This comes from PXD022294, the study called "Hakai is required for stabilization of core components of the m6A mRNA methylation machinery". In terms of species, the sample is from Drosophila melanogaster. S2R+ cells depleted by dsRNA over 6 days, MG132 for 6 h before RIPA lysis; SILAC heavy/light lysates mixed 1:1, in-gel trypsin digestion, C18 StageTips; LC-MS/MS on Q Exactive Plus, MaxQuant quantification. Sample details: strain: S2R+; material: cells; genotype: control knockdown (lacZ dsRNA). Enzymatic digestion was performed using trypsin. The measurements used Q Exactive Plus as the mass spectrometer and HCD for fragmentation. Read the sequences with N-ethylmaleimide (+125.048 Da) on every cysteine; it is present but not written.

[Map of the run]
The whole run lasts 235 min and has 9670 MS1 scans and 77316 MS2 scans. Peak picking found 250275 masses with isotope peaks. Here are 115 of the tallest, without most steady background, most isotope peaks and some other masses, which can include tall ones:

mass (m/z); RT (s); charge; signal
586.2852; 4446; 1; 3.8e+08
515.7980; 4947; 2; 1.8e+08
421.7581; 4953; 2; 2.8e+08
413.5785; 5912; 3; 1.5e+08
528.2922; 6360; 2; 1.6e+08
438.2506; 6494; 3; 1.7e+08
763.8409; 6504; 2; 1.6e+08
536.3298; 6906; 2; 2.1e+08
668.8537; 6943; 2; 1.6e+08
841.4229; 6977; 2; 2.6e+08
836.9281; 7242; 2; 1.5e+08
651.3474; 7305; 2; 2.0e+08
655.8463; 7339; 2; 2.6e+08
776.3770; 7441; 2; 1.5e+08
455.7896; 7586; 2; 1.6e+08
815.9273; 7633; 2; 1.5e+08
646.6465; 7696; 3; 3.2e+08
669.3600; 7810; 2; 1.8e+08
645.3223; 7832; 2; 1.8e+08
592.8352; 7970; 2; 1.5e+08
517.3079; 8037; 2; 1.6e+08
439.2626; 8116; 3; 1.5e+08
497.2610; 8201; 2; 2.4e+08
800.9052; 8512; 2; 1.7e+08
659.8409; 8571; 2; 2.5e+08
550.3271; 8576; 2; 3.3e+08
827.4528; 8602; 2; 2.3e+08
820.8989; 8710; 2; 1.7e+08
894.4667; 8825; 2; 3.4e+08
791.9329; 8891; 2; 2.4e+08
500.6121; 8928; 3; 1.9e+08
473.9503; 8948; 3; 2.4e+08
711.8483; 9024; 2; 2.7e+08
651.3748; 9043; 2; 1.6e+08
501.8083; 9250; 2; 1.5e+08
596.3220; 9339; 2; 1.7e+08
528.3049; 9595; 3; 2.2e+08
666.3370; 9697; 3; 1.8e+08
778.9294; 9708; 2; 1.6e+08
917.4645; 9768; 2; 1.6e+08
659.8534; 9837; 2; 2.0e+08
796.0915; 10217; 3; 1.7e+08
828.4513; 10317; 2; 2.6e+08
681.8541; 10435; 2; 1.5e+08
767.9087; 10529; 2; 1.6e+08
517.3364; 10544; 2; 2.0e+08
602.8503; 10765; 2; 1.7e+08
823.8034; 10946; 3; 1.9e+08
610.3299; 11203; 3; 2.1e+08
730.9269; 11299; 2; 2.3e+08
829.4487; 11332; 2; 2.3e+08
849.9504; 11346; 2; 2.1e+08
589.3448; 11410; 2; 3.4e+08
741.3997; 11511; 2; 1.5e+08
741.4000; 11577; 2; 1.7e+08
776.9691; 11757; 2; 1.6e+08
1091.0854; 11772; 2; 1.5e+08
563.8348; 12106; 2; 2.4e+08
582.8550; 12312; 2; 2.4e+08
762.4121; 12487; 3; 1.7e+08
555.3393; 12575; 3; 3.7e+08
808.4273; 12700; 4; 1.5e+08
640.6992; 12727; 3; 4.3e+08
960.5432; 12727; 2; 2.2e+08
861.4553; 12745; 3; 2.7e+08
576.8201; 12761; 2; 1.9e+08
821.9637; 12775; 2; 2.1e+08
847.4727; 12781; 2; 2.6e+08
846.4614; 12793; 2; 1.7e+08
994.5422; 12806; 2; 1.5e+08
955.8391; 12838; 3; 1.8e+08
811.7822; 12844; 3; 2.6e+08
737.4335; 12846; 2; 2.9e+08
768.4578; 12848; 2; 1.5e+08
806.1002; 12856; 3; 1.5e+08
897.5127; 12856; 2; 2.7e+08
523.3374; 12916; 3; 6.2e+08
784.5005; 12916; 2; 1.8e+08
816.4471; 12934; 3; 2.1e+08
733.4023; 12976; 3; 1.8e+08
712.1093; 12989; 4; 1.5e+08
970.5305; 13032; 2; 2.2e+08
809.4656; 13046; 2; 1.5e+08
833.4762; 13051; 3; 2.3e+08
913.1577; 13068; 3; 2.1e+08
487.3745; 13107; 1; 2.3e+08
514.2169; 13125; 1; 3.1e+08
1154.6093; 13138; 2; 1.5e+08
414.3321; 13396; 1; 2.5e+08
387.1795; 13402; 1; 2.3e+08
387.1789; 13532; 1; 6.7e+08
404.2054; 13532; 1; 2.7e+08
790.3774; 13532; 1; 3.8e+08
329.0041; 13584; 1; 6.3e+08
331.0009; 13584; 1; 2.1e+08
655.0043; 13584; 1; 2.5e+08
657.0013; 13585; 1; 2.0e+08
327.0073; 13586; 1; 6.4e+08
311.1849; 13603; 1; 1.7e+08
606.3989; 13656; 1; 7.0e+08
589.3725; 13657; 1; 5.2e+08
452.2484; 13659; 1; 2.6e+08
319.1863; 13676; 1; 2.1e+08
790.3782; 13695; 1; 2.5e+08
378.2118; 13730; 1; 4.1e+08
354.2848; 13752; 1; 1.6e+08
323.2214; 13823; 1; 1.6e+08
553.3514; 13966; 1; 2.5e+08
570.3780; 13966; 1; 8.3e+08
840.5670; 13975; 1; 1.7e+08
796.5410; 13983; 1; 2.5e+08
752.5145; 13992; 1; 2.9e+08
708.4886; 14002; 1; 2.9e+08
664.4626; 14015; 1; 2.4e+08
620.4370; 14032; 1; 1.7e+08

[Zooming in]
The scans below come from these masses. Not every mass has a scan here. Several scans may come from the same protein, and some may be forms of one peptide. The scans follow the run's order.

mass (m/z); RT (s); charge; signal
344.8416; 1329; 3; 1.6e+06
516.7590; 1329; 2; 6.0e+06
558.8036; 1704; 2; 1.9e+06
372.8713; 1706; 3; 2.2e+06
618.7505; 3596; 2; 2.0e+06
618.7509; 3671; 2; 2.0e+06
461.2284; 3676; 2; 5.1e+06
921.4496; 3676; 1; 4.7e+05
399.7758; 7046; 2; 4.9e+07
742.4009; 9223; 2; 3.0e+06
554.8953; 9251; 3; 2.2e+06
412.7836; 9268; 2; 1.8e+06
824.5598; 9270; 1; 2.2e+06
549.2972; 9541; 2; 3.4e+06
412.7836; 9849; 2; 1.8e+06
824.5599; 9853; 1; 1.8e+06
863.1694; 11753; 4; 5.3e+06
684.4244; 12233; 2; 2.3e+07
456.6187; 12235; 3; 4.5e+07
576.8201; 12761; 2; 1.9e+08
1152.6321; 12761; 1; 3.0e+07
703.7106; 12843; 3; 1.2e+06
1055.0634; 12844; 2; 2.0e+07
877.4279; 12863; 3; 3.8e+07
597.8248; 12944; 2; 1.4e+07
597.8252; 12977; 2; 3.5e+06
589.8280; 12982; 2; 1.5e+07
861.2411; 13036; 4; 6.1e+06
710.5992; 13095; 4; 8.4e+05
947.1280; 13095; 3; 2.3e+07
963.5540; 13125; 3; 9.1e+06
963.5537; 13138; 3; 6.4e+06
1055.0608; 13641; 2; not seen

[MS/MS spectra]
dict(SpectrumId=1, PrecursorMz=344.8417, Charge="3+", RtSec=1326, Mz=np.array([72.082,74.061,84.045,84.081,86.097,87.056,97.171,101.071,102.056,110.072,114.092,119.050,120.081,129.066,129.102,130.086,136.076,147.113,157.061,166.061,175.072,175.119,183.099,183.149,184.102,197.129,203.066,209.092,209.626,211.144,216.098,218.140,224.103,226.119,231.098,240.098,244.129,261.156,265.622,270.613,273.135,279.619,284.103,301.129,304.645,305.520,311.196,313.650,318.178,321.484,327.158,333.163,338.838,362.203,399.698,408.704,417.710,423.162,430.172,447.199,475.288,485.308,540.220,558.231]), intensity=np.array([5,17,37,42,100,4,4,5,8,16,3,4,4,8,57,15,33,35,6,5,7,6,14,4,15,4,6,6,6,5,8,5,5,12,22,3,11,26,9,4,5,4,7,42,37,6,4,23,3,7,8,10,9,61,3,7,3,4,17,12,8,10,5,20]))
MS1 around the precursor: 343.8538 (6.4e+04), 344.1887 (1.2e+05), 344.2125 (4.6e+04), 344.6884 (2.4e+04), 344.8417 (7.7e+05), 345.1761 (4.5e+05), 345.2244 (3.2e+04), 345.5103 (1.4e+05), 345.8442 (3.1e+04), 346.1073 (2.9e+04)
Labelled peaks:
mz,ion
74.06,y1 2+
84.05,immonium E-H2O
84.08,immonium K-NH3
86.10,immonium L/I
87.06,immonium N
101.07,immonium Q
102.06,immonium E
110.07,immonium H
129.10,y1-H2O
130.09,y1-NH3
136.08,immonium Y
147.11,y1
216.10,int(TN)
244.13,y2-NH3
261.16,y2
270.61,b4-H2O 2+
273.14,a2
279.62,b4 2+
301.13,b2
327.16,b5-H2O 2+
338.84,precursor-H2O 3+
362.20,y3
430.17,b3
475.29,y4
540.22,b4-H2O
558.23,b4
First choice: YHEQLTNK
Assignment confidence: 0.99
Close rivals: none
From: Clathrin heavy chain (Chc, P29742)

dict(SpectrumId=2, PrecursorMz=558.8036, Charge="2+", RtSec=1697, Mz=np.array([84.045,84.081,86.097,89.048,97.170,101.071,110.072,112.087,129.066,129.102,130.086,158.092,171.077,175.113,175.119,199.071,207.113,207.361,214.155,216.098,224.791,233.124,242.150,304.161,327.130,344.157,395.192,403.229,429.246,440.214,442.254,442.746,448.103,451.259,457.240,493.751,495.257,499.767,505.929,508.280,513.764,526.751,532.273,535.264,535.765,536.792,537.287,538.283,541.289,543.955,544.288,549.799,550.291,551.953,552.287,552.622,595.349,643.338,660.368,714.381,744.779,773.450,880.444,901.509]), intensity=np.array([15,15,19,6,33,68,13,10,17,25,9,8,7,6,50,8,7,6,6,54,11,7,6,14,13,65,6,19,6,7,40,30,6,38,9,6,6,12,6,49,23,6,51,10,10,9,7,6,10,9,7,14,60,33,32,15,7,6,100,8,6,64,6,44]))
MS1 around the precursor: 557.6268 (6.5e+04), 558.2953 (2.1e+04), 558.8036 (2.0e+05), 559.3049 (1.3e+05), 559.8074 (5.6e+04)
Labelled peaks:
mz,ion
84.05,immonium E-H2O
84.08,immonium K-NH3
86.10,immonium L/I
101.07,immonium Q
112.09,immonium R-NH3
158.09,y1-NH3
175.12,y1
199.07,b2-NH3
214.16,int(QI-CO)
216.10,b2
242.15,int(QI)
304.16,y2
327.13,b3-NH3
344.16,b3
403.23,y3
429.25,a4
440.21,b4-NH3
442.25,y7-H2O 2+
442.75,y7-NH3 2+
451.26,y7 2+
457.24,b4
499.77,y8-NH3 2+
508.28,y8 2+
532.27,y4
549.80,precursor-H2O 2+
550.29,precursor-NH3 2+
643.34,y5-NH3
660.37,y5
714.38,b6
773.45,y6
901.51,y7
First choice: TNQIKEVER
Assignment confidence: 0.99
Close rivals: none
From: Clathrin heavy chain (Chc, P29742)

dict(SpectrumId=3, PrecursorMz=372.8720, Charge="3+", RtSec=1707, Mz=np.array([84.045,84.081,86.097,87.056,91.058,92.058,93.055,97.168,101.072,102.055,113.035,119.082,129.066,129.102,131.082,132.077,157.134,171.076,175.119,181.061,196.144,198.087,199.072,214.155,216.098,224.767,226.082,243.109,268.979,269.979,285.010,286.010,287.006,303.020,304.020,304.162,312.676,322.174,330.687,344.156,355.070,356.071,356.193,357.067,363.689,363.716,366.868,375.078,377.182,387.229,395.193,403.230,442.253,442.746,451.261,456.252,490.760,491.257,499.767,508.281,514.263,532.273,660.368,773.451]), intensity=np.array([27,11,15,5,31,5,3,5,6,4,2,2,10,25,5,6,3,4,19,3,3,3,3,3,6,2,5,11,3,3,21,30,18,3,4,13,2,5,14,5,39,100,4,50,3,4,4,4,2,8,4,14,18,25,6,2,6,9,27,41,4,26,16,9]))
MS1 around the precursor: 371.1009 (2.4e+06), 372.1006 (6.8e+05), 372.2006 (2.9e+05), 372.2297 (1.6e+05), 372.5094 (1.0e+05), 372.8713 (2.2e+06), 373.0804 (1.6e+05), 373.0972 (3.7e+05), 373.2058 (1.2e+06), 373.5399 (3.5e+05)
The same neutral mass as scan 2, at another charge and at about the same time. Recurring here: that scan's y1, y2, y3, y4, y5, y6, y7 2+ and y8 2+.
Labelled peaks:
mz,ion
84.05,immonium E-H2O
84.08,immonium K-NH3
86.10,immonium L/I
87.06,immonium N
101.07,immonium Q
102.06,immonium E
175.12,y1
198.09,b2-H2O
199.07,b2-NH3
216.10,b2
304.16,y2
322.17,y5-NH3 2+
330.69,y5 2+
344.16,b3
356.19,int(NQI)
366.87,precursor-H2O 3+
387.23,y6 2+
403.23,y3
442.25,y7-H2O 2+
442.75,y7-NH3 2+
451.26,y7 2+
499.77,y8-NH3 2+
508.28,y8 2+
514.26,y4-H2O
532.27,y4
660.37,y5
773.45,y6
First choice: TNQIKEVER
Assignment confidence: 0.99
Close rivals: none
From: Clathrin heavy chain (Chc, P29742)

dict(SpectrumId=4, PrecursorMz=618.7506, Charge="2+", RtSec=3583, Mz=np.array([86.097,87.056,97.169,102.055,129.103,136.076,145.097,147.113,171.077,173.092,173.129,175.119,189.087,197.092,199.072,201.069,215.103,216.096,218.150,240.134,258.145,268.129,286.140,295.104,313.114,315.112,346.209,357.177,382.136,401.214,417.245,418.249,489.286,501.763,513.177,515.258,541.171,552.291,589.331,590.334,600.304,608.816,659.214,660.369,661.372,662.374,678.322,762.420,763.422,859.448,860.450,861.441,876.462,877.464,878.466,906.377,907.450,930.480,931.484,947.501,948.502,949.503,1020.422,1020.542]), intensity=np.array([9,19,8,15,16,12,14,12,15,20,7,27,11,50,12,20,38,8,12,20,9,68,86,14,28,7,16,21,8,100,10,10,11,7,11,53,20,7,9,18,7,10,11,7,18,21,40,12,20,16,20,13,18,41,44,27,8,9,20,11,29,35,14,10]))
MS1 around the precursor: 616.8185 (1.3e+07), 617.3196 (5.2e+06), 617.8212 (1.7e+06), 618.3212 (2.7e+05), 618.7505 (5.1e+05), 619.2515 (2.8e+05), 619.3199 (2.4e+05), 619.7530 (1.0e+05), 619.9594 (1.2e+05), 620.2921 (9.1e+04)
Labelled peaks:
mz,ion
87.06,immonium N
102.06,a1
136.08,immonium Y
175.12,y1
189.09,a2
199.07,b2-H2O
313.11,b3-H2O
401.21,y3
515.26,y4
541.17,b4-H2O
678.32,y5
906.38,y6
1020.42,y7
First choice: ESNCYNPER
Assignment confidence: 0.99
Close rivals: none
From: Clathrin heavy chain (Chc, P29742)

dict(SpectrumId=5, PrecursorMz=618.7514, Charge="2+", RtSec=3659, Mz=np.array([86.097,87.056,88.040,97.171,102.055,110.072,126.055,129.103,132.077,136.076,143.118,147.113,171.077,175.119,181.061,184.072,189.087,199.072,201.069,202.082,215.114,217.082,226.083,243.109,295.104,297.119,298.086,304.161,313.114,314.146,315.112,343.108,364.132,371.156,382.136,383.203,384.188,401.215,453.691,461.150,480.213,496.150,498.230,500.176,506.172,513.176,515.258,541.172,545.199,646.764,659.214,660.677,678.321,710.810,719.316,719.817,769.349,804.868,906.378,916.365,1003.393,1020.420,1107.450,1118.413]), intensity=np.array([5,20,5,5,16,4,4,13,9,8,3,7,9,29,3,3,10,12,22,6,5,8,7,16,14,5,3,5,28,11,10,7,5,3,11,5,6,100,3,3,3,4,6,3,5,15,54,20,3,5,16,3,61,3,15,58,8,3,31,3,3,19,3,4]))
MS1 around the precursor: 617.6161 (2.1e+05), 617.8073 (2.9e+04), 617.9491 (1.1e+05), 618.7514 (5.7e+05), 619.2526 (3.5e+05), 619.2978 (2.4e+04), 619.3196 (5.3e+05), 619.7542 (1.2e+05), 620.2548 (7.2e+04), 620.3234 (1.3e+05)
Same precursor as scan 4. The peaks in common include that scan's y1, y3, y4, y5, y6 and y7.
Labelled peaks:
mz,ion
87.06,immonium N
102.06,a1
136.08,immonium Y
175.12,y1
184.07,int(SN-H2O)
189.09,a2
199.07,b2-H2O
202.08,int(SN)
217.08,b2
304.16,y2
313.11,b3-H2O
315.11,int(NC-CO)
343.11,int(NC)
383.20,y3-H2O
384.19,y3-NH3
401.22,y3
453.69,y6 2+
498.23,y4-NH3
506.17,int(NCY)
515.26,y4
541.17,b4-H2O
678.32,y5
906.38,y6
1003.39,y7-NH3
1020.42,y7
1107.45,y8
First choice: ESNCYNPER
Assignment confidence: 0.99
Close rivals: none
From: Clathrin heavy chain (Chc, P29742)

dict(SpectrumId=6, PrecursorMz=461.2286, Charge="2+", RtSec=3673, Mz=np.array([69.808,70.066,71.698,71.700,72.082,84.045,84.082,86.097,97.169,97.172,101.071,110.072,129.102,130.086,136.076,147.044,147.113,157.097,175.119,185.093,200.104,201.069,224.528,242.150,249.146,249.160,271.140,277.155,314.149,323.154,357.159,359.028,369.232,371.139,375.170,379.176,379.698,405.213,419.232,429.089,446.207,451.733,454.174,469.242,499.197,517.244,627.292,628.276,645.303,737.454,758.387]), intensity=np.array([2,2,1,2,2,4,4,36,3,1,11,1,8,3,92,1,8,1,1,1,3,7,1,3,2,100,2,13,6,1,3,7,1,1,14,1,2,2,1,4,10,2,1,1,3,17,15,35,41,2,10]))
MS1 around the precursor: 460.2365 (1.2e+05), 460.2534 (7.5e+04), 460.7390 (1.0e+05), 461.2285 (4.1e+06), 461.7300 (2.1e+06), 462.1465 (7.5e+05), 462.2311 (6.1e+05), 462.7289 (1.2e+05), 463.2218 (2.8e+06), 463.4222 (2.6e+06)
Labelled peaks:
mz,ion
84.05,immonium Q-NH3
84.08,immonium K-NH3
86.10,immonium L/I
101.07,immonium Q
129.10,y1-H2O
130.09,y1-NH3
136.08,immonium Y
147.11,y1
200.10,int(QA)
242.15,int(IQ)
249.16,a2
271.14,int(QAA)
277.16,b2
323.15,y5 2+
357.16,y2-H2O
371.14,int(AAC)
375.17,y2
379.70,y6 2+
405.21,b3
446.21,y3
499.20,int(QAAC)
517.24,y4
628.28,y5-NH3
645.30,y5
758.39,y6
First choice: YIQAACK
Assignment confidence: 0.99
Close rivals: none
From: Clathrin heavy chain (Chc, P29742)

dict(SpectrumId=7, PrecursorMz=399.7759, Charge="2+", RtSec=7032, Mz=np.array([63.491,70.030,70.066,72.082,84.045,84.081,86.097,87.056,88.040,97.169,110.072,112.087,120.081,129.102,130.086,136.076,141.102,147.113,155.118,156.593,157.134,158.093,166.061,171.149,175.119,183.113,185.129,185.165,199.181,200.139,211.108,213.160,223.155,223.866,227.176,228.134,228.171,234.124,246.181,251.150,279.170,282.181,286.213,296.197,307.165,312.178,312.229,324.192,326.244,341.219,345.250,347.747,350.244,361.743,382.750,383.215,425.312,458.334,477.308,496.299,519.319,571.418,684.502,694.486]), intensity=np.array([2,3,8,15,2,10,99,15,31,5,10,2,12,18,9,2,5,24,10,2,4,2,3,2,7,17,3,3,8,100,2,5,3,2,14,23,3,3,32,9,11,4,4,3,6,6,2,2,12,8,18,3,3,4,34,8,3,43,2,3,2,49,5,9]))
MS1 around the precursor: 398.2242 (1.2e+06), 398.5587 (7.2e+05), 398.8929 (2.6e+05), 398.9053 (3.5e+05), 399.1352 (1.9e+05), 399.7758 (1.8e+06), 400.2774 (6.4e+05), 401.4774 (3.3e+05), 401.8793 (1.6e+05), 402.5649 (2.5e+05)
Labelled peaks:
mz,ion
72.08,immonium V
84.08,immonium K-NH3
86.10,immonium L/I
87.06,a1
129.10,y1-H2O
130.09,y1-NH3
147.11,y1
185.17,int(LV-CO)
199.18,int(LI-CO)
200.14,a2
211.11,b2-NH3
213.16,int(LV)
227.18,int(LI)
228.13,b2
228.17,y2-H2O
246.18,y2
286.21,y5 2+
312.23,int(LVV)
324.19,b3-NH3
326.24,int(ILV)
341.22,b3
345.25,y3
425.31,int(ILVV)
458.33,y4
571.42,y5
684.50,y6
First choice: NLILVVK
Assignment confidence: 0.99
Close rivals: none
From: Clathrin heavy chain (Chc, P29742)

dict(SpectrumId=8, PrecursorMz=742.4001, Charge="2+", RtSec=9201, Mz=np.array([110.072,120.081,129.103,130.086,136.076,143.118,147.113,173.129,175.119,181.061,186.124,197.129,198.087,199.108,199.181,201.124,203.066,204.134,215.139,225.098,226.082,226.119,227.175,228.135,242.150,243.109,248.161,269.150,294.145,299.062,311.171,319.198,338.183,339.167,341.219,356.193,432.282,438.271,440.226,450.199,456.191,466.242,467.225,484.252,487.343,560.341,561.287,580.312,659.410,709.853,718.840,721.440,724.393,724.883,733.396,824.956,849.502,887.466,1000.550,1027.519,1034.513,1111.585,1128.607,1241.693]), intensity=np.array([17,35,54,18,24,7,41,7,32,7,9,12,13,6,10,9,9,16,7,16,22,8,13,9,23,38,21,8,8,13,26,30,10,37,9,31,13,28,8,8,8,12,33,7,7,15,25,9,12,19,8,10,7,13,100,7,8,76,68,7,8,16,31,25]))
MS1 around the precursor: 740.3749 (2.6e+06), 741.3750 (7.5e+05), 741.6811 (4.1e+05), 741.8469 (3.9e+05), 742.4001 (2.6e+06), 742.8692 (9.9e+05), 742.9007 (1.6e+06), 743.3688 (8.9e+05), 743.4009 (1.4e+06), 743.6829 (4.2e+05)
Labelled peaks:
mz,ion
129.10,y1-H2O
130.09,y1-NH3
147.11,y1
225.10,b2-H2O
226.08,b2-NH3
228.14,int(NL)
242.15,int(LQ)
243.11,b2
248.16,y2
319.20,y3
338.18,b3-H2O
339.17,b3-NH3
341.22,int(VQI)
356.19,b3
432.28,y4
456.19,int(CVQ)
466.24,b4-H2O
467.23,b4-NH3
484.25,b4
560.34,y5
580.31,b5-NH3
659.41,y6
733.40,precursor-H2O 2+
887.47,y7
1000.55,y8
1034.51,b8-H2O
1111.59,y9-NH3
1128.61,y9
1241.69,y10
First choice: QNLQICVQIATK
Assignment confidence: 0.99
Close rivals: none
From: Clathrin heavy chain (Chc, P29742)

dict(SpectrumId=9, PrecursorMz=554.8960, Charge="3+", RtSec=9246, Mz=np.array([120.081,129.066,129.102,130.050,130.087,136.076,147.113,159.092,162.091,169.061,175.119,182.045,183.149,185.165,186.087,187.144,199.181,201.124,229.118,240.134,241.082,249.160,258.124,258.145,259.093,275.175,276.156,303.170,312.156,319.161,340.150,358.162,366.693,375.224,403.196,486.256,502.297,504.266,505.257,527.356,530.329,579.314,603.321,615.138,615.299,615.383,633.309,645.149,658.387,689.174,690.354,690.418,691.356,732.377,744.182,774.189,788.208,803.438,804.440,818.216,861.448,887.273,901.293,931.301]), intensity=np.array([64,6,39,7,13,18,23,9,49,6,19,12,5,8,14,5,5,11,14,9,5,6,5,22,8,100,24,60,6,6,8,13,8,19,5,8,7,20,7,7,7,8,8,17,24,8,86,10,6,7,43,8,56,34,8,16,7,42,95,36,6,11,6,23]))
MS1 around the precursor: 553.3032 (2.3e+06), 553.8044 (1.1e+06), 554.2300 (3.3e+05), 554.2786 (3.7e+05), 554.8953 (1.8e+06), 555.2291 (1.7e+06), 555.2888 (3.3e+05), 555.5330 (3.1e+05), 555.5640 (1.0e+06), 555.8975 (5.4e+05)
Labelled peaks:
mz,ion
120.08,immonium F
129.10,y1-H2O
130.09,y1-NH3
147.11,y1
169.06,b2-NH3
186.09,b2
258.15,y2-H2O
276.16,y2
340.15,int(VEE-H2O)
358.16,int(VEE)
366.69,y6 2+
375.22,y3
486.26,y4-H2O
504.27,y4
615.30,y5-H2O
633.31,y5
689.17,b6
732.38,y6
818.22,b7
931.30,b8
First choice: GQFSTDELVEEVEK with an iron(III) ion in place of three protons (+52.911 Da) (unlocalised)
Assignment confidence: 0.90
Close rivals: none
From: Clathrin heavy chain (Chc, P29742)

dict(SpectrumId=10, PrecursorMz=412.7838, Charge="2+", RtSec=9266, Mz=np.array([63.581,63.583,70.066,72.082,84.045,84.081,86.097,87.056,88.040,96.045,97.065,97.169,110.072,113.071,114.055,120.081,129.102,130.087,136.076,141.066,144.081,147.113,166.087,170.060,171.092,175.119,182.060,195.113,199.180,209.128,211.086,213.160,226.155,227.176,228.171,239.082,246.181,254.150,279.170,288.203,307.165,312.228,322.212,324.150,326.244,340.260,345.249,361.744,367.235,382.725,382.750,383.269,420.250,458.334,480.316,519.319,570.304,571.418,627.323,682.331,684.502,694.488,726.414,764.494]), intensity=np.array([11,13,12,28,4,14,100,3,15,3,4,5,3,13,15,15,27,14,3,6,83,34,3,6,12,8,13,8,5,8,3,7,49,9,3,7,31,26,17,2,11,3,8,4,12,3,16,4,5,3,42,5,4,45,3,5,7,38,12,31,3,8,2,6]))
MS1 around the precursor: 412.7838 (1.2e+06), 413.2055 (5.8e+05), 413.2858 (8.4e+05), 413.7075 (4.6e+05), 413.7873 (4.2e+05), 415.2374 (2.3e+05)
Compared with scan 7, the neutral mass is about 26.02 Da heavier. Shared peaks include scan 7's y1, y2, y3, y4, y5 and y6. Moved by the same mass: that scan's b2 to 254.15, b3 to 367.24.
Labelled peaks:
mz,ion
72.08,immonium V
84.08,immonium K-NH3
86.10,immonium L/I
87.06,immonium N
113.07,a1
129.10,y1-H2O
130.09,y1-NH3
141.07,b1
147.11,y1
199.18,int(LI-CO)
213.16,int(LV)
226.16,a2
227.18,int(LI)
228.17,y2-H2O
246.18,y2
254.15,b2
312.23,int(LVV)
326.24,int(ILV)
340.26,int(LIL)
345.25,y3
367.24,b3
458.33,y4
480.32,b4
571.42,y5
684.50,y6
First choice: [Delta:H(2)C(2)]-NLILVVK
Assignment confidence: 0.90
Close rivals: none
From: Clathrin heavy chain (Chc, P29742)

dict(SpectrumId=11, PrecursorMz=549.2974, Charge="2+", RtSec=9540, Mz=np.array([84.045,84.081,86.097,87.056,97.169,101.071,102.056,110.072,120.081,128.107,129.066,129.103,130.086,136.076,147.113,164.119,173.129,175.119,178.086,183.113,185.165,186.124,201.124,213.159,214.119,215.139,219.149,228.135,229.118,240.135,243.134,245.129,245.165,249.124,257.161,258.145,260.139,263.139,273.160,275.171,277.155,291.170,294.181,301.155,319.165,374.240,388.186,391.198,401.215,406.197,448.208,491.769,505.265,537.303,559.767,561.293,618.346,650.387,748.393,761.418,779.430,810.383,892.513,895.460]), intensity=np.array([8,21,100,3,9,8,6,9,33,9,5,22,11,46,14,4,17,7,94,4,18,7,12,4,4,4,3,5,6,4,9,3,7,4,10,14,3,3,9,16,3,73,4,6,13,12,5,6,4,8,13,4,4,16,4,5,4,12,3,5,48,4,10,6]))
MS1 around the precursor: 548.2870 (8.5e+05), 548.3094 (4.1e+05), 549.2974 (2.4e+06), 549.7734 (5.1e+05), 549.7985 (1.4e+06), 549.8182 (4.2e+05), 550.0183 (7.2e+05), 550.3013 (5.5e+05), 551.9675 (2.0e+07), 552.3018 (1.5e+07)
Labelled peaks:
mz,ion
84.05,immonium E-H2O
84.08,immonium K-NH3
86.10,immonium L/I
101.07,immonium Q
102.06,immonium E
129.10,y1-H2O
130.09,y1-NH3
136.08,immonium Y
147.11,y1
178.09,a1
215.14,int(IE-CO)
228.14,int(VQ)
243.13,int(IE)
257.16,y2-H2O
258.15,y2-NH3
263.14,int(YV)
275.17,y2
277.16,int(IY)
291.17,a2
301.16,b2-H2O
319.17,b2
374.24,y3
388.19,int(EIY-H2O)
391.20,int(YVQ)
406.20,int(EIY)
448.21,b3
505.27,int(EIYV)
537.30,y4
561.29,b4
650.39,y5
761.42,y6-H2O
779.43,y6
892.51,y7
First choice: [Acetyl]-YIEIYVQK
Assignment confidence: 0.85
Close rivals: anything else (confidence 0.15)
From: Clathrin heavy chain (Chc, P29742)

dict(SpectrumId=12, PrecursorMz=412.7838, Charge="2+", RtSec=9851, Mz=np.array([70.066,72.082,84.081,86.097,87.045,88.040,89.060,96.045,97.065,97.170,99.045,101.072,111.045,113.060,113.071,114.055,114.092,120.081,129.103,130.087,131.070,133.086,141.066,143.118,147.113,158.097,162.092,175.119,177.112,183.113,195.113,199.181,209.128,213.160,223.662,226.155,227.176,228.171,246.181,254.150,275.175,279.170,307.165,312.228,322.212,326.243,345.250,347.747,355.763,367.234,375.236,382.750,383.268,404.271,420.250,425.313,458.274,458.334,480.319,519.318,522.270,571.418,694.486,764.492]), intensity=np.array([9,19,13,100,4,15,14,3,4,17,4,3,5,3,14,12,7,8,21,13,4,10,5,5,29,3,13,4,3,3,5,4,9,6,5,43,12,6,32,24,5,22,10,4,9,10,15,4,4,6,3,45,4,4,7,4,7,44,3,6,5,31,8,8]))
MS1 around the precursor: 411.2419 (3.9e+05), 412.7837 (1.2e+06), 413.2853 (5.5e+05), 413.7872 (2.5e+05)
Same precursor as scan 10, but 10 min later. Recurring here: that scan's b2, b3, b4, y1, y2, y3, y4 and y5.
Labelled peaks:
mz,ion
72.08,immonium V
84.08,immonium K-NH3
86.10,immonium L/I
113.07,a1
129.10,y1-H2O
130.09,y1-NH3
141.07,b1
147.11,y1
199.18,int(LI-CO)
213.16,int(LV)
226.16,a2
227.18,int(LI)
228.17,y2-H2O
246.18,y2
254.15,b2
312.23,int(LVV)
326.24,int(ILV)
345.25,y3
367.23,b3
404.27,precursor-NH3 2+
425.31,int(ILVV)
458.33,y4
480.32,b4
571.42,y5
First choice: [Delta:H(2)C(2)]-NLILVVK
Assignment confidence: 0.90
Close rivals: none
From: Clathrin heavy chain (Chc, P29742)

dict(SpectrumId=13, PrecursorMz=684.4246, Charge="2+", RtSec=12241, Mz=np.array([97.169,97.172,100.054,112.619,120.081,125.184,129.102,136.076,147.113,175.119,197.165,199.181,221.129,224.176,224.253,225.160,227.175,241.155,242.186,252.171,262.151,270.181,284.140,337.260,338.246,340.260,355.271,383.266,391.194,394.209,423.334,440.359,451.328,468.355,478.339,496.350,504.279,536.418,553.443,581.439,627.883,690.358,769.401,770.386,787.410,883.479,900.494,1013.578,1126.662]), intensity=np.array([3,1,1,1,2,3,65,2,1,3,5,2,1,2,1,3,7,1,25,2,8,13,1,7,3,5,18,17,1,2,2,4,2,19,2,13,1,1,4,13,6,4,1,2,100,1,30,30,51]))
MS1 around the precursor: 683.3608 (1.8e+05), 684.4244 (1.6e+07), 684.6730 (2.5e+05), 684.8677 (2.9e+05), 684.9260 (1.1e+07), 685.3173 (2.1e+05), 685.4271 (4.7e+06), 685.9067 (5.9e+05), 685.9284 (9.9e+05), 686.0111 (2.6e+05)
Labelled peaks:
mz,ion
175.12,y1
199.18,int(LL-CO)
224.18,b2-H2O
225.16,b2-NH3
227.18,int(LL)
242.19,b2
262.15,y2
284.14,int(PW)
337.26,b3-H2O
338.25,b3-NH3
340.26,int(LLL)
355.27,b3
391.19,y3
394.21,y6 2+
440.36,a4
451.33,b4-NH3
468.36,b4
504.28,y4
553.44,a5
581.44,b5
627.88,y10 2+
690.36,y5
769.40,y6-H2O
770.39,y6-NH3
787.41,y6
900.49,y7
1013.58,y8
1126.66,y9
First choice: LKLLLPWLESR
Assignment confidence: 0.99
Close rivals: none
From: Clathrin heavy chain (Chc, P29742)

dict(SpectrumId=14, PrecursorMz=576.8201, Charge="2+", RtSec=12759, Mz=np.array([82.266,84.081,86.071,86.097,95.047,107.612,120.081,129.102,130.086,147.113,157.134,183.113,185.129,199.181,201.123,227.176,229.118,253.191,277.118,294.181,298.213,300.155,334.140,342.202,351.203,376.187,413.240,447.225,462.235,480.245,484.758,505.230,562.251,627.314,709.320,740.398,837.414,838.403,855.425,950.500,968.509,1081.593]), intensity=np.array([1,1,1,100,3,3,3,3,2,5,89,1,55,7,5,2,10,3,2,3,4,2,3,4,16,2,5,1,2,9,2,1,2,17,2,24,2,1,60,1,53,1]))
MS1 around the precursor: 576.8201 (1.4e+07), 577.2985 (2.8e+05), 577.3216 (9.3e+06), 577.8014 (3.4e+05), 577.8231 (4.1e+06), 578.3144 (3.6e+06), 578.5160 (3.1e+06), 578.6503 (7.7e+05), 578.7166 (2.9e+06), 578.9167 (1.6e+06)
Labelled peaks:
mz,ion
84.08,immonium K-NH3
86.10,immonium L/I
120.08,immonium F
129.10,y1-H2O
130.09,y1-NH3
147.11,y1
157.13,a2
185.13,b2
199.18,int(LI-CO)
201.12,int(ID-CO)
227.18,int(LI)
229.12,int(ID)
277.12,int(FE)
294.18,y2
298.21,b3
334.14,int(FEG)
342.20,int(LID)
351.20,y3
376.19,int(DLF)
413.24,b4
447.23,int(LFEG)
462.24,y4-H2O
480.25,y4
484.76,y8 2+
505.23,int(DLFE)
627.31,y5
740.40,y6
837.41,y7-H2O
838.40,y7-NH3
855.43,y7
950.50,y8-H2O
968.51,y8
1081.59,y9
First choice: ALIDLFEGFK
Assignment confidence: 0.99
Close rivals: none
From: Clathrin heavy chain (Chc, P29742)

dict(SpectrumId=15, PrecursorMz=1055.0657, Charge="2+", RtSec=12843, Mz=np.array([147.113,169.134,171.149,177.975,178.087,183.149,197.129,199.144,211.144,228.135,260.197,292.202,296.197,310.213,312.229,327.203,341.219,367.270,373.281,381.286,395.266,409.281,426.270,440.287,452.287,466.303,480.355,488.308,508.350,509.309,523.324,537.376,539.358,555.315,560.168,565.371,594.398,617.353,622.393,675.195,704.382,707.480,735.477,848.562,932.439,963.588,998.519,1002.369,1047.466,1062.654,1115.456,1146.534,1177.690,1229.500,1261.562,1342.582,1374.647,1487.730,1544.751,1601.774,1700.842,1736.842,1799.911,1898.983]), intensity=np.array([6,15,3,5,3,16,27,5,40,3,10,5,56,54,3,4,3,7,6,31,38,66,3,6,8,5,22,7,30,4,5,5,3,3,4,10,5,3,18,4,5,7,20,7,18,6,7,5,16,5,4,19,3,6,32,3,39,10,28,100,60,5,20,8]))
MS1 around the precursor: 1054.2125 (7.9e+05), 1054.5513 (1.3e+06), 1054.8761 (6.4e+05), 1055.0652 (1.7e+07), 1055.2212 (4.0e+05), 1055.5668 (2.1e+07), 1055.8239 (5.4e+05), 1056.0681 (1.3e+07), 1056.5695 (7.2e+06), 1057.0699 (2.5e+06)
Labelled peaks:
mz,ion
147.11,y1
169.13,int(PV-CO)
171.15,int(VV-CO)
183.15,a2
197.13,int(PV)
199.14,int(VV)
211.14,b2
228.14,int(GGL)
260.20,y2
292.20,b3-H2O
296.20,int(PVV)
310.21,b3
327.20,int(VGGL)
341.22,int(GGLL)
373.28,y3
381.29,a4
395.27,int(PVVV)
409.28,b4
452.29,int(PVVVG)
480.36,a5
488.31,y4
508.35,b5
509.31,int(PVVVGG)
537.38,a6
560.17,int(DCSE)
565.37,b6
594.40,a7
617.35,y5
622.39,b7
704.38,y6
707.48,a8
735.48,b8
848.56,b9
932.44,y7
963.59,b10
998.52,y18 2+
1047.47,y8
1062.65,b11
1146.53,y9
1177.69,b12
1261.56,y10
1374.65,y11
1487.73,y12
1544.75,y13
1601.77,y14
1700.84,y15
1736.84,b16
1799.91,y16
1898.98,y17
First choice: LPVVVGGLLDVDCSEDIIK
Assignment confidence: 0.99
Close rivals: none
From: Clathrin heavy chain (Chc, P29742)

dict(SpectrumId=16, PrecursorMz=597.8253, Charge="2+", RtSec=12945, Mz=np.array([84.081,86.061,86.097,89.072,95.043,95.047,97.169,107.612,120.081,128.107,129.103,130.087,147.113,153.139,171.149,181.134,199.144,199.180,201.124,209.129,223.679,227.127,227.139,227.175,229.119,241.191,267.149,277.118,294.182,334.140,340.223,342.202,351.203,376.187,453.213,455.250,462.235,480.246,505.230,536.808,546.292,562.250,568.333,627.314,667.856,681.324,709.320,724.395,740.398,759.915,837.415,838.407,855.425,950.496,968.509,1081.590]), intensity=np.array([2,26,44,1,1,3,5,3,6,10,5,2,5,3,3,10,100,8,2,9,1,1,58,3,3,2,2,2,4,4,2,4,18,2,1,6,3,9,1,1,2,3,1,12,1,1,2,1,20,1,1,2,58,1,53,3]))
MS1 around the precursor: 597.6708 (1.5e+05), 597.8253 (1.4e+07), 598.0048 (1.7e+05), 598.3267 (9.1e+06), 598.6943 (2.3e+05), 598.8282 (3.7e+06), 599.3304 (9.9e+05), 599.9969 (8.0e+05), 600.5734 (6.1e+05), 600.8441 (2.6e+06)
Relative to scan 14, this peptide measures about 42.01 Da heavier. The peaks in common include scan 14's y2, y3, y4, y5, y6, y7, y8 and y9. Moved by the same mass: that scan's b2 to 227.14, b3 to 340.22, b4 to 455.25.
Labelled peaks:
mz,ion
84.08,immonium K-NH3
86.06,a1
86.10,immonium L/I
120.08,immonium F
129.10,y1-H2O
130.09,y1-NH3
147.11,y1
199.14,a2
199.18,int(LI-CO)
201.12,int(ID-CO)
209.13,b2-H2O
227.14,b2
227.18,int(LI)
229.12,int(ID)
277.12,int(FE)
294.18,y2
334.14,int(FEG)
340.22,b3
342.20,int(LID)
351.20,y3
376.19,int(DLF)
455.25,b4
462.24,y4-H2O
480.25,y4
505.23,int(DLFE)
568.33,b5
627.31,y5
740.40,y6
837.42,y7-H2O
855.43,y7
950.50,y8-H2O
968.51,y8
1081.59,y9
First choice: [Acetyl]-ALIDLFEGFK
Assignment confidence: 0.75
Close rivals: anything else (confidence 0.25)
From: Clathrin heavy chain (Chc, P29742), if the peptide is right

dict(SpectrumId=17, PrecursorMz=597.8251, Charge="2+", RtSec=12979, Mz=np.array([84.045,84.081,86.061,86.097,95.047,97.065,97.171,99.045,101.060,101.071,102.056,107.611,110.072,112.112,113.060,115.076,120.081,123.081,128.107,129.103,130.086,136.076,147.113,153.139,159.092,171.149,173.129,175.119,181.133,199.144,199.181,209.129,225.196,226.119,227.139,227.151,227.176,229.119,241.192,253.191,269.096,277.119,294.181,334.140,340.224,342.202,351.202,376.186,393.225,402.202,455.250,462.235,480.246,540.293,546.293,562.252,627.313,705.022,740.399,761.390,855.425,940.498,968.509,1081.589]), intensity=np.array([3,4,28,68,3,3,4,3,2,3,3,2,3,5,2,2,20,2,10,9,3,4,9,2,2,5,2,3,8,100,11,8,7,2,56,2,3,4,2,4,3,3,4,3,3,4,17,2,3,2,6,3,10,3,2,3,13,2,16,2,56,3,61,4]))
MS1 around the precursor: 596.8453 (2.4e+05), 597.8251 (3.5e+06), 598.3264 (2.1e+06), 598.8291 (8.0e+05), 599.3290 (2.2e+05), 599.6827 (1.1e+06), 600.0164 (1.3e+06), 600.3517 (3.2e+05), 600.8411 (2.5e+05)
Relative to scan 14, the neutral mass is about 42.01 Da heavier. Shared peaks include that scan's y2, y3, y4, y5, y6, y7, y8 and y9. Shifted by that mass: scan 14's b2 to 227.14, b3 to 340.22, b4 to 455.25.
Labelled peaks:
mz,ion
84.05,immonium E-H2O
84.08,immonium K-NH3
86.06,a1
86.10,immonium L/I
102.06,immonium E
120.08,immonium F
129.10,y1-H2O
130.09,y1-NH3
147.11,y1
199.14,a2
199.18,int(LI-CO)
209.13,b2-H2O
227.14,b2
227.18,int(LI)
229.12,int(ID)
277.12,int(FE)
294.18,y2
334.14,int(FEG)
340.22,b3
342.20,int(LID)
351.20,y3
376.19,int(DLF)
455.25,b4
462.24,y4-H2O
480.25,y4
627.31,y5
740.40,y6
855.43,y7
968.51,y8
1081.59,y9
First choice: [Acetyl]-ALIDLFEGFK
Assignment confidence: 0.80
Close rivals: anything else (confidence 0.20)
From: Clathrin heavy chain (Chc, P29742), if the peptide is right

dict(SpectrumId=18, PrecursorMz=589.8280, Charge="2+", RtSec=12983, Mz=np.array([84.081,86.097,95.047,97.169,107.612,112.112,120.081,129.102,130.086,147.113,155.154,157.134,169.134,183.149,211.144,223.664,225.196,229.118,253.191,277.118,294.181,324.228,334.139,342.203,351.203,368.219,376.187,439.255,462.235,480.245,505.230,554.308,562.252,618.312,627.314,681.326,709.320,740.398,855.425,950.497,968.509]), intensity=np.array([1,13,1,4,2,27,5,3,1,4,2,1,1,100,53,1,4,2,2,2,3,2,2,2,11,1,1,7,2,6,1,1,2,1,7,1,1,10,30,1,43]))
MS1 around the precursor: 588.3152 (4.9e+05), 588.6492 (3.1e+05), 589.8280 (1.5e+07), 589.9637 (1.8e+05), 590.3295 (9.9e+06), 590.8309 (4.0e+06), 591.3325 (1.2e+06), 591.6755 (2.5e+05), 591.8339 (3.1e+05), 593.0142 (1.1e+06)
Compared with scan 14, the neutral mass is about 26.02 Da heavier. Recurring here: scan 14's y1, y2, y3, y4, y5, y6, y7 and y8. Shifted by that mass: scan 14's b2 to 211.14, b3 to 324.23, b4 to 439.26.
Labelled peaks:
mz,ion
84.08,immonium K-NH3
86.10,immonium L/I
120.08,immonium F
129.10,y1-H2O
130.09,y1-NH3
147.11,y1
183.15,a2
211.14,b2
229.12,int(ID)
277.12,int(FE)
294.18,y2
324.23,b3
334.14,int(FEG)
342.20,int(LID)
351.20,y3
376.19,int(DLF)
439.26,b4
462.24,y4-H2O
480.25,y4
505.23,int(DLFE)
627.31,y5
740.40,y6
855.43,y7
950.50,y8-H2O
968.51,y8
First choice: [Delta:H(2)C(2)]-ALIDLFEGFK
Assignment confidence: 0.55
Close rivals: anything else (confidence 0.45)
From: Clathrin heavy chain (Chc, P29742), if the peptide is right

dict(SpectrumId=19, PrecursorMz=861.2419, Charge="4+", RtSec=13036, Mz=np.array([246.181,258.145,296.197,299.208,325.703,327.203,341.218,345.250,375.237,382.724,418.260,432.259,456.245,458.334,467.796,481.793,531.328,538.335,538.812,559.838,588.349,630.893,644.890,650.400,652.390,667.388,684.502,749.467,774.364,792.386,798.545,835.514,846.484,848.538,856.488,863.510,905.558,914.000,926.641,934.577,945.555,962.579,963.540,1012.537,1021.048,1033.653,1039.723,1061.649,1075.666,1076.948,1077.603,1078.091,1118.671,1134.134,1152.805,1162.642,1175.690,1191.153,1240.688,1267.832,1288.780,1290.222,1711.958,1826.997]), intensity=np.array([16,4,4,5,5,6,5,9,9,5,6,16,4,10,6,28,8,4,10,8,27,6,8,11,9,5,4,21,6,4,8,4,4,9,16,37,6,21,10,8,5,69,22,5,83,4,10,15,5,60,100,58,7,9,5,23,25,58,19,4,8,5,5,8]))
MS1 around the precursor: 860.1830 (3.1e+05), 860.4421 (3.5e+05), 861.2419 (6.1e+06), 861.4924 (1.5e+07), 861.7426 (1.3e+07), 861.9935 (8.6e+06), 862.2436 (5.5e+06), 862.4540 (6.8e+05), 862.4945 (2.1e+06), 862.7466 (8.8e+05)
Against scan 7, the neutral mass is about 2643.40 Da heavier. Recurring here: that scan's y2, y3, y4 and y6.
Labelled peaks:
mz,ion
246.18,y2
296.20,int(PVV)
327.20,int(VGGL)
341.22,int(NLI)
345.25,y3
382.72,b7 2+
432.26,b8 2+
458.33,y4
481.79,b9 2+
531.33,b10 2+
559.84,b11 2+
588.35,b12 2+
644.89,b13 2+
650.40,int(PSRLPV)
667.39,b6
684.50,y6
798.55,y7
835.51,a8
846.48,b8-NH3
856.49,y14 2+
863.51,b8
914.00,y15 2+
926.64,y8
934.58,a9
945.56,b9-NH3
962.58,b9
963.54,y16 2+
1012.54,y17-NH3 2+
1021.05,y17 2+
1033.65,a10
1039.72,y9
1061.65,b10
1076.95,y29 3+
1118.67,b11
1134.13,y19 2+
1152.81,y10
1162.64,y20 2+
1175.69,b12
1191.15,y21 2+
1240.69,y22 2+
1267.83,y11
1288.78,b13
1290.22,y23 2+
1711.96,y14
1827.00,y15
First choice: VNPSRLPVVVGGLLDVDCSEDIIKNLILVVK
Assignment confidence: 0.99
Close rivals: none
From: Clathrin heavy chain (Chc, P29742)

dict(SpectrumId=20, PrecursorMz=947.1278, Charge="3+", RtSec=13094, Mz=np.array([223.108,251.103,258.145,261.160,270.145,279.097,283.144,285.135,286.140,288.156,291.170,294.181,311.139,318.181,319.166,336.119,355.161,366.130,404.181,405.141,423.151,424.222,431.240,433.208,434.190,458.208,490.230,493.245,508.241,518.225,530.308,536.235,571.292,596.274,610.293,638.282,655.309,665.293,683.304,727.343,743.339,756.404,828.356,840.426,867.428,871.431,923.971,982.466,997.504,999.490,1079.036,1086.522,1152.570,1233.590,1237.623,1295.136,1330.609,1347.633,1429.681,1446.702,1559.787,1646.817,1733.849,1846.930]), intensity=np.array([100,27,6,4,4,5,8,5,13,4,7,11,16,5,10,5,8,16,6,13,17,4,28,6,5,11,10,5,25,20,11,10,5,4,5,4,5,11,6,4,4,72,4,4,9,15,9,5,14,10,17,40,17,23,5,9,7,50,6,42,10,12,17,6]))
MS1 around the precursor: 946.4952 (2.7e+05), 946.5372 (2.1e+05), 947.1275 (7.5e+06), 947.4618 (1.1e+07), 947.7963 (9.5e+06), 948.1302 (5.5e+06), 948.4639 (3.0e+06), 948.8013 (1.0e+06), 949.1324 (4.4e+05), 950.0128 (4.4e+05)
Labelled peaks:
mz,ion
223.11,a2
251.10,b2
261.16,int(LF)
270.15,int(LSS-H2O)
279.10,int(YD)
283.14,int(FY-CO)
285.14,int(HF)
286.14,int(DGL)
288.16,int(LSS)
294.18,y2
311.14,int(FY)
318.18,int(GLF)
336.12,int(YDG)
366.13,b3
405.14,b4-H2O
423.15,b4
424.22,int(LFY)
431.24,y3
433.21,int(DGLF)
458.21,int(FYF)
508.24,a5
518.23,b5-H2O
530.31,y4
536.24,b5
571.29,int(LFYF)
655.31,a6
665.29,b6-H2O
683.30,b6
756.40,y6
828.36,b7-H2O
867.43,y15 2+
871.43,y7
923.97,y16 2+
982.47,y8-NH3
997.50,y17 2+
999.49,y8
1079.04,y18 2+
1086.52,y9
1152.57,y19 2+
1233.59,y10
1237.62,y21 2+
1295.14,y22 2+
1330.61,y11-NH3
1347.63,y11
1429.68,y12-NH3
1446.70,y12
1559.79,y13
1646.82,y14
1733.85,y15
1846.93,y16
First choice: SYDGLFYFLSSIVNFSQDPEVHFK
Assignment confidence: 0.99
Close rivals: none
From: Clathrin heavy chain (Chc, P29742)

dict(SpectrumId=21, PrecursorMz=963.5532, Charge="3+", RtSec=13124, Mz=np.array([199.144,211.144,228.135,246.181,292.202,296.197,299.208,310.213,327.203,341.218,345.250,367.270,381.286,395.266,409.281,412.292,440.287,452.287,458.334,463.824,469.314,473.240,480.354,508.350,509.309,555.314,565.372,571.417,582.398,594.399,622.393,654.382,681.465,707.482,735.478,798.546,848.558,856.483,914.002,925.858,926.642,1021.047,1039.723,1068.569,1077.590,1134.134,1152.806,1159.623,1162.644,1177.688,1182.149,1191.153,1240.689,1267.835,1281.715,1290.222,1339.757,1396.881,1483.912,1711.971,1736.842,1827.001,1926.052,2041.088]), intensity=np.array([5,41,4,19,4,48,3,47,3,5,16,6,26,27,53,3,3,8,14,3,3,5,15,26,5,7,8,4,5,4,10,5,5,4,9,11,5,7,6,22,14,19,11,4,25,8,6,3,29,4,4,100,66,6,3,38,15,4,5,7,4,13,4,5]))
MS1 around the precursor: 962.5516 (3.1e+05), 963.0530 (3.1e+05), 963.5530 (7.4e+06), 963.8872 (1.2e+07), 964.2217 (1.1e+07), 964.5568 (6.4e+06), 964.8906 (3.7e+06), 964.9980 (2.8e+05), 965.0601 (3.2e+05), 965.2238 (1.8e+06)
Compared with scan 19, this peptide measures about 553.30 Da lighter. The peaks in common include scan 19's y15, y15 2+, y17 2+, y19 2+, y20 2+, y21 2+, y22 2+ and y23 2+. Moved by the same mass: that scan's b8 to 310.21 (b3 here), b9 to 409.28 (b4 here), b10 to 508.35 (b5 here), b11 to 565.37 (b6 here), b12 to 622.39 (b7 here).
Labelled peaks:
mz,ion
199.14,int(VV)
211.14,b2
228.14,int(NL)
246.18,y2
292.20,b3-H2O
296.20,int(PVV)
310.21,b3
327.20,int(VGGL)
341.22,int(NLI)
345.25,y3
381.29,a4
395.27,int(PVVV)
409.28,b4
452.29,int(PVVVG)
458.33,y4
463.82,y8 2+
469.31,int(IIKN)
480.35,a5
508.35,b5
509.31,int(PVVVGG)
565.37,b6
571.42,y5
594.40,a7
622.39,b7
707.48,a8
735.48,b8
798.55,y7
848.56,b9
856.48,y14 2+
914.00,y15 2+
925.86,y25 3+
926.64,y8
1021.05,y17 2+
1039.72,y9
1077.59,y18 2+
1134.13,y19 2+
1152.81,y10
1159.62,b21 2+
1162.64,y20 2+
1177.69,b12
1182.15,y21-H2O 2+
1191.15,y21 2+
1240.69,y22 2+
1267.84,y11
1281.72,y23-NH3 2+
1290.22,y23 2+
1339.76,y24 2+
1396.88,y12
1483.91,y13
1711.97,y14
1736.84,b16
1827.00,y15
1926.05,y16
2041.09,y17
First choice: LPVVVGGLLDVDCSEDIIKNLILVVK
Assignment confidence: 0.99
Close rivals: none
From: Clathrin heavy chain (Chc, P29742)

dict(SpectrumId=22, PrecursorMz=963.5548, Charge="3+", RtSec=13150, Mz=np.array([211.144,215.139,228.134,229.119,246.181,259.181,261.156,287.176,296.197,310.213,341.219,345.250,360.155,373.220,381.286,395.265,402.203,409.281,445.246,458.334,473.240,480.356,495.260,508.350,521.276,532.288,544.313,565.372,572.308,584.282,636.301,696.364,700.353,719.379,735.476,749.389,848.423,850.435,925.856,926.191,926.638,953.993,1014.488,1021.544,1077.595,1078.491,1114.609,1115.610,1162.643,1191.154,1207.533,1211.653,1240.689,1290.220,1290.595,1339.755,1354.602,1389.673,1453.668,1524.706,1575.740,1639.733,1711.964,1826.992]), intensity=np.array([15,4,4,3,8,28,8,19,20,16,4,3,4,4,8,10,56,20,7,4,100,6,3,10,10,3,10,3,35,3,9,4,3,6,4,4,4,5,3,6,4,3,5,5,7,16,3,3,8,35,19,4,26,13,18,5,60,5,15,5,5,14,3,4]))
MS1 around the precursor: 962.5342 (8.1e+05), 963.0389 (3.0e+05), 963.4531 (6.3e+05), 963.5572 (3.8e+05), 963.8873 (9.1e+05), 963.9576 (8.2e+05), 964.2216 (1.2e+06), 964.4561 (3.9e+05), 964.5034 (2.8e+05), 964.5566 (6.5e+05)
The same precursor as scan 21 and at about the same time. The peaks in common include scan 21's y15, y18 2+, y20 2+, y21 2+, y22 2+, y23 2+, y24 2+ and y25 3+.
Labelled peaks:
mz,ion
211.14,b2
228.13,int(GGL)
246.18,y2
296.20,int(PVV)
310.21,b3
341.22,int(NLI)
345.25,y3
381.29,a4
395.27,int(PVVV)
409.28,b4
458.33,y4
480.36,a5
508.35,b5
565.37,b6
735.48,b8
925.86,y25 3+
926.19,y25 3+ iso1
926.64,y8
1077.60,y18 2+
1162.64,y20 2+
1191.15,y21 2+
1240.69,y22 2+
1290.22,y23 2+
1339.76,y24 2+
1711.96,y14
1826.99,y15
First choice: LPVVVGGLLDVDCSEDIIKNLILVVK
Assignment confidence: 0.90
Close rivals: none
From: Clathrin heavy chain (Chc, P29742)

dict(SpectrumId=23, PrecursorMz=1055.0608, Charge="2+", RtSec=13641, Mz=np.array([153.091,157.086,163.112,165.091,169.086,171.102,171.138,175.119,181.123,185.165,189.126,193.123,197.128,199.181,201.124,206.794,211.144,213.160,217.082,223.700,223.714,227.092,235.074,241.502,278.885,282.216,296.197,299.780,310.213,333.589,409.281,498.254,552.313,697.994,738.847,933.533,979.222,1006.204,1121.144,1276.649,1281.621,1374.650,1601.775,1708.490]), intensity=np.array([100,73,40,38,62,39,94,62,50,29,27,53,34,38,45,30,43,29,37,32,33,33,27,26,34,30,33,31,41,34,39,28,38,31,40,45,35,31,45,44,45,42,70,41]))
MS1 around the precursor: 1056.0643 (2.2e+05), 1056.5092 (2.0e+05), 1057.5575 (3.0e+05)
The same precursor as scan 15, but 13 min later. Shared peaks include scan 15's b2, b3, b4, y11 and y14.
Labelled peaks:
mz,ion
211.14,b2
282.22,a3
310.21,b3
409.28,b4
1374.65,y11
1601.78,y14
First choice: LPVVVGGLLDVDCSEDIIK
Assignment confidence: 0.90
Close rivals: none
From: Clathrin heavy chain (Chc, P29742)

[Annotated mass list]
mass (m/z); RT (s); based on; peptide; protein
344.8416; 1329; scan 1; YHEQLTNK; Chc
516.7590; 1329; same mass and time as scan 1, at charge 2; YHEQLTNK; Chc
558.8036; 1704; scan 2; TNQIKEVER; Chc
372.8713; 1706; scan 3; TNQIKEVER; Chc
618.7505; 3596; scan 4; ESNCYNPER; Chc
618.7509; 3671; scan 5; ESNCYNPER; Chc
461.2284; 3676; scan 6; YIQAACK; Chc
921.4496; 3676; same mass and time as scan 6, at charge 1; YIQAACK; Chc
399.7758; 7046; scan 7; NLILVVK; Chc
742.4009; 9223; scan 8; QNLQICVQIATK; Chc
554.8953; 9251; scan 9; GQFSTDELVEEVEK with an iron(III) ion in place of three protons (+52.911 Da) (unlocalised); Chc
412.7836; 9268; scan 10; [Delta:H(2)C(2)]-NLILVVK; Chc
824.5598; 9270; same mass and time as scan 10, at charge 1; [Delta:H(2)C(2)]-NLILVVK; Chc
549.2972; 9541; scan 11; [Acetyl]-YIEIYVQK; Chc
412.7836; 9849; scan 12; [Delta:H(2)C(2)]-NLILVVK; Chc
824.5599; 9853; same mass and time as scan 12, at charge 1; [Delta:H(2)C(2)]-NLILVVK; Chc
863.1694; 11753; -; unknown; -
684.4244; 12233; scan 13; LKLLLPWLESR; Chc
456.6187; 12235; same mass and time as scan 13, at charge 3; LKLLLPWLESR; Chc
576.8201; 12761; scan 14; ALIDLFEGFK; Chc
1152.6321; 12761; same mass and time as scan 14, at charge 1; ALIDLFEGFK; Chc
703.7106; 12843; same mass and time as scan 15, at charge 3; LPVVVGGLLDVDCSEDIIK; Chc
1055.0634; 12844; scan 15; LPVVVGGLLDVDCSEDIIK; Chc
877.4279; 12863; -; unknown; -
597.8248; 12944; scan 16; [Acetyl]-ALIDLFEGFK (uncertain); Chc, if the peptide is right
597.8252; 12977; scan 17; [Acetyl]-ALIDLFEGFK (uncertain); Chc, if the peptide is right
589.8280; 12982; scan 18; [Delta:H(2)C(2)]-ALIDLFEGFK (uncertain); Chc, if the peptide is right
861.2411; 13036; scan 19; VNPSRLPVVVGGLLDVDCSEDIIKNLILVVK; Chc
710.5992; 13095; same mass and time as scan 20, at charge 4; SYDGLFYFLSSIVNFSQDPEVHFK; Chc
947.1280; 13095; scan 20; SYDGLFYFLSSIVNFSQDPEVHFK; Chc
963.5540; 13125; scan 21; LPVVVGGLLDVDCSEDIIKNLILVVK; Chc
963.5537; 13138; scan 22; LPVVVGGLLDVDCSEDIIKNLILVVK; Chc
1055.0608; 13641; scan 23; LPVVVGGLLDVDCSEDIIK; Chc

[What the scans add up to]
- Scans 1, 2, 3, 4, 5, 6, 7, 8, 9, 10, 11, 12, 13, 14, 15, 19, 20, 21, 22 and 23: 14 peptides of Clathrin heavy chain (Chc, P29742). These scans cover residues 678-747, 751-759, 800-852 and 856-866 of its 1678 residues. Scans 16, 17 and 18 may belong here too.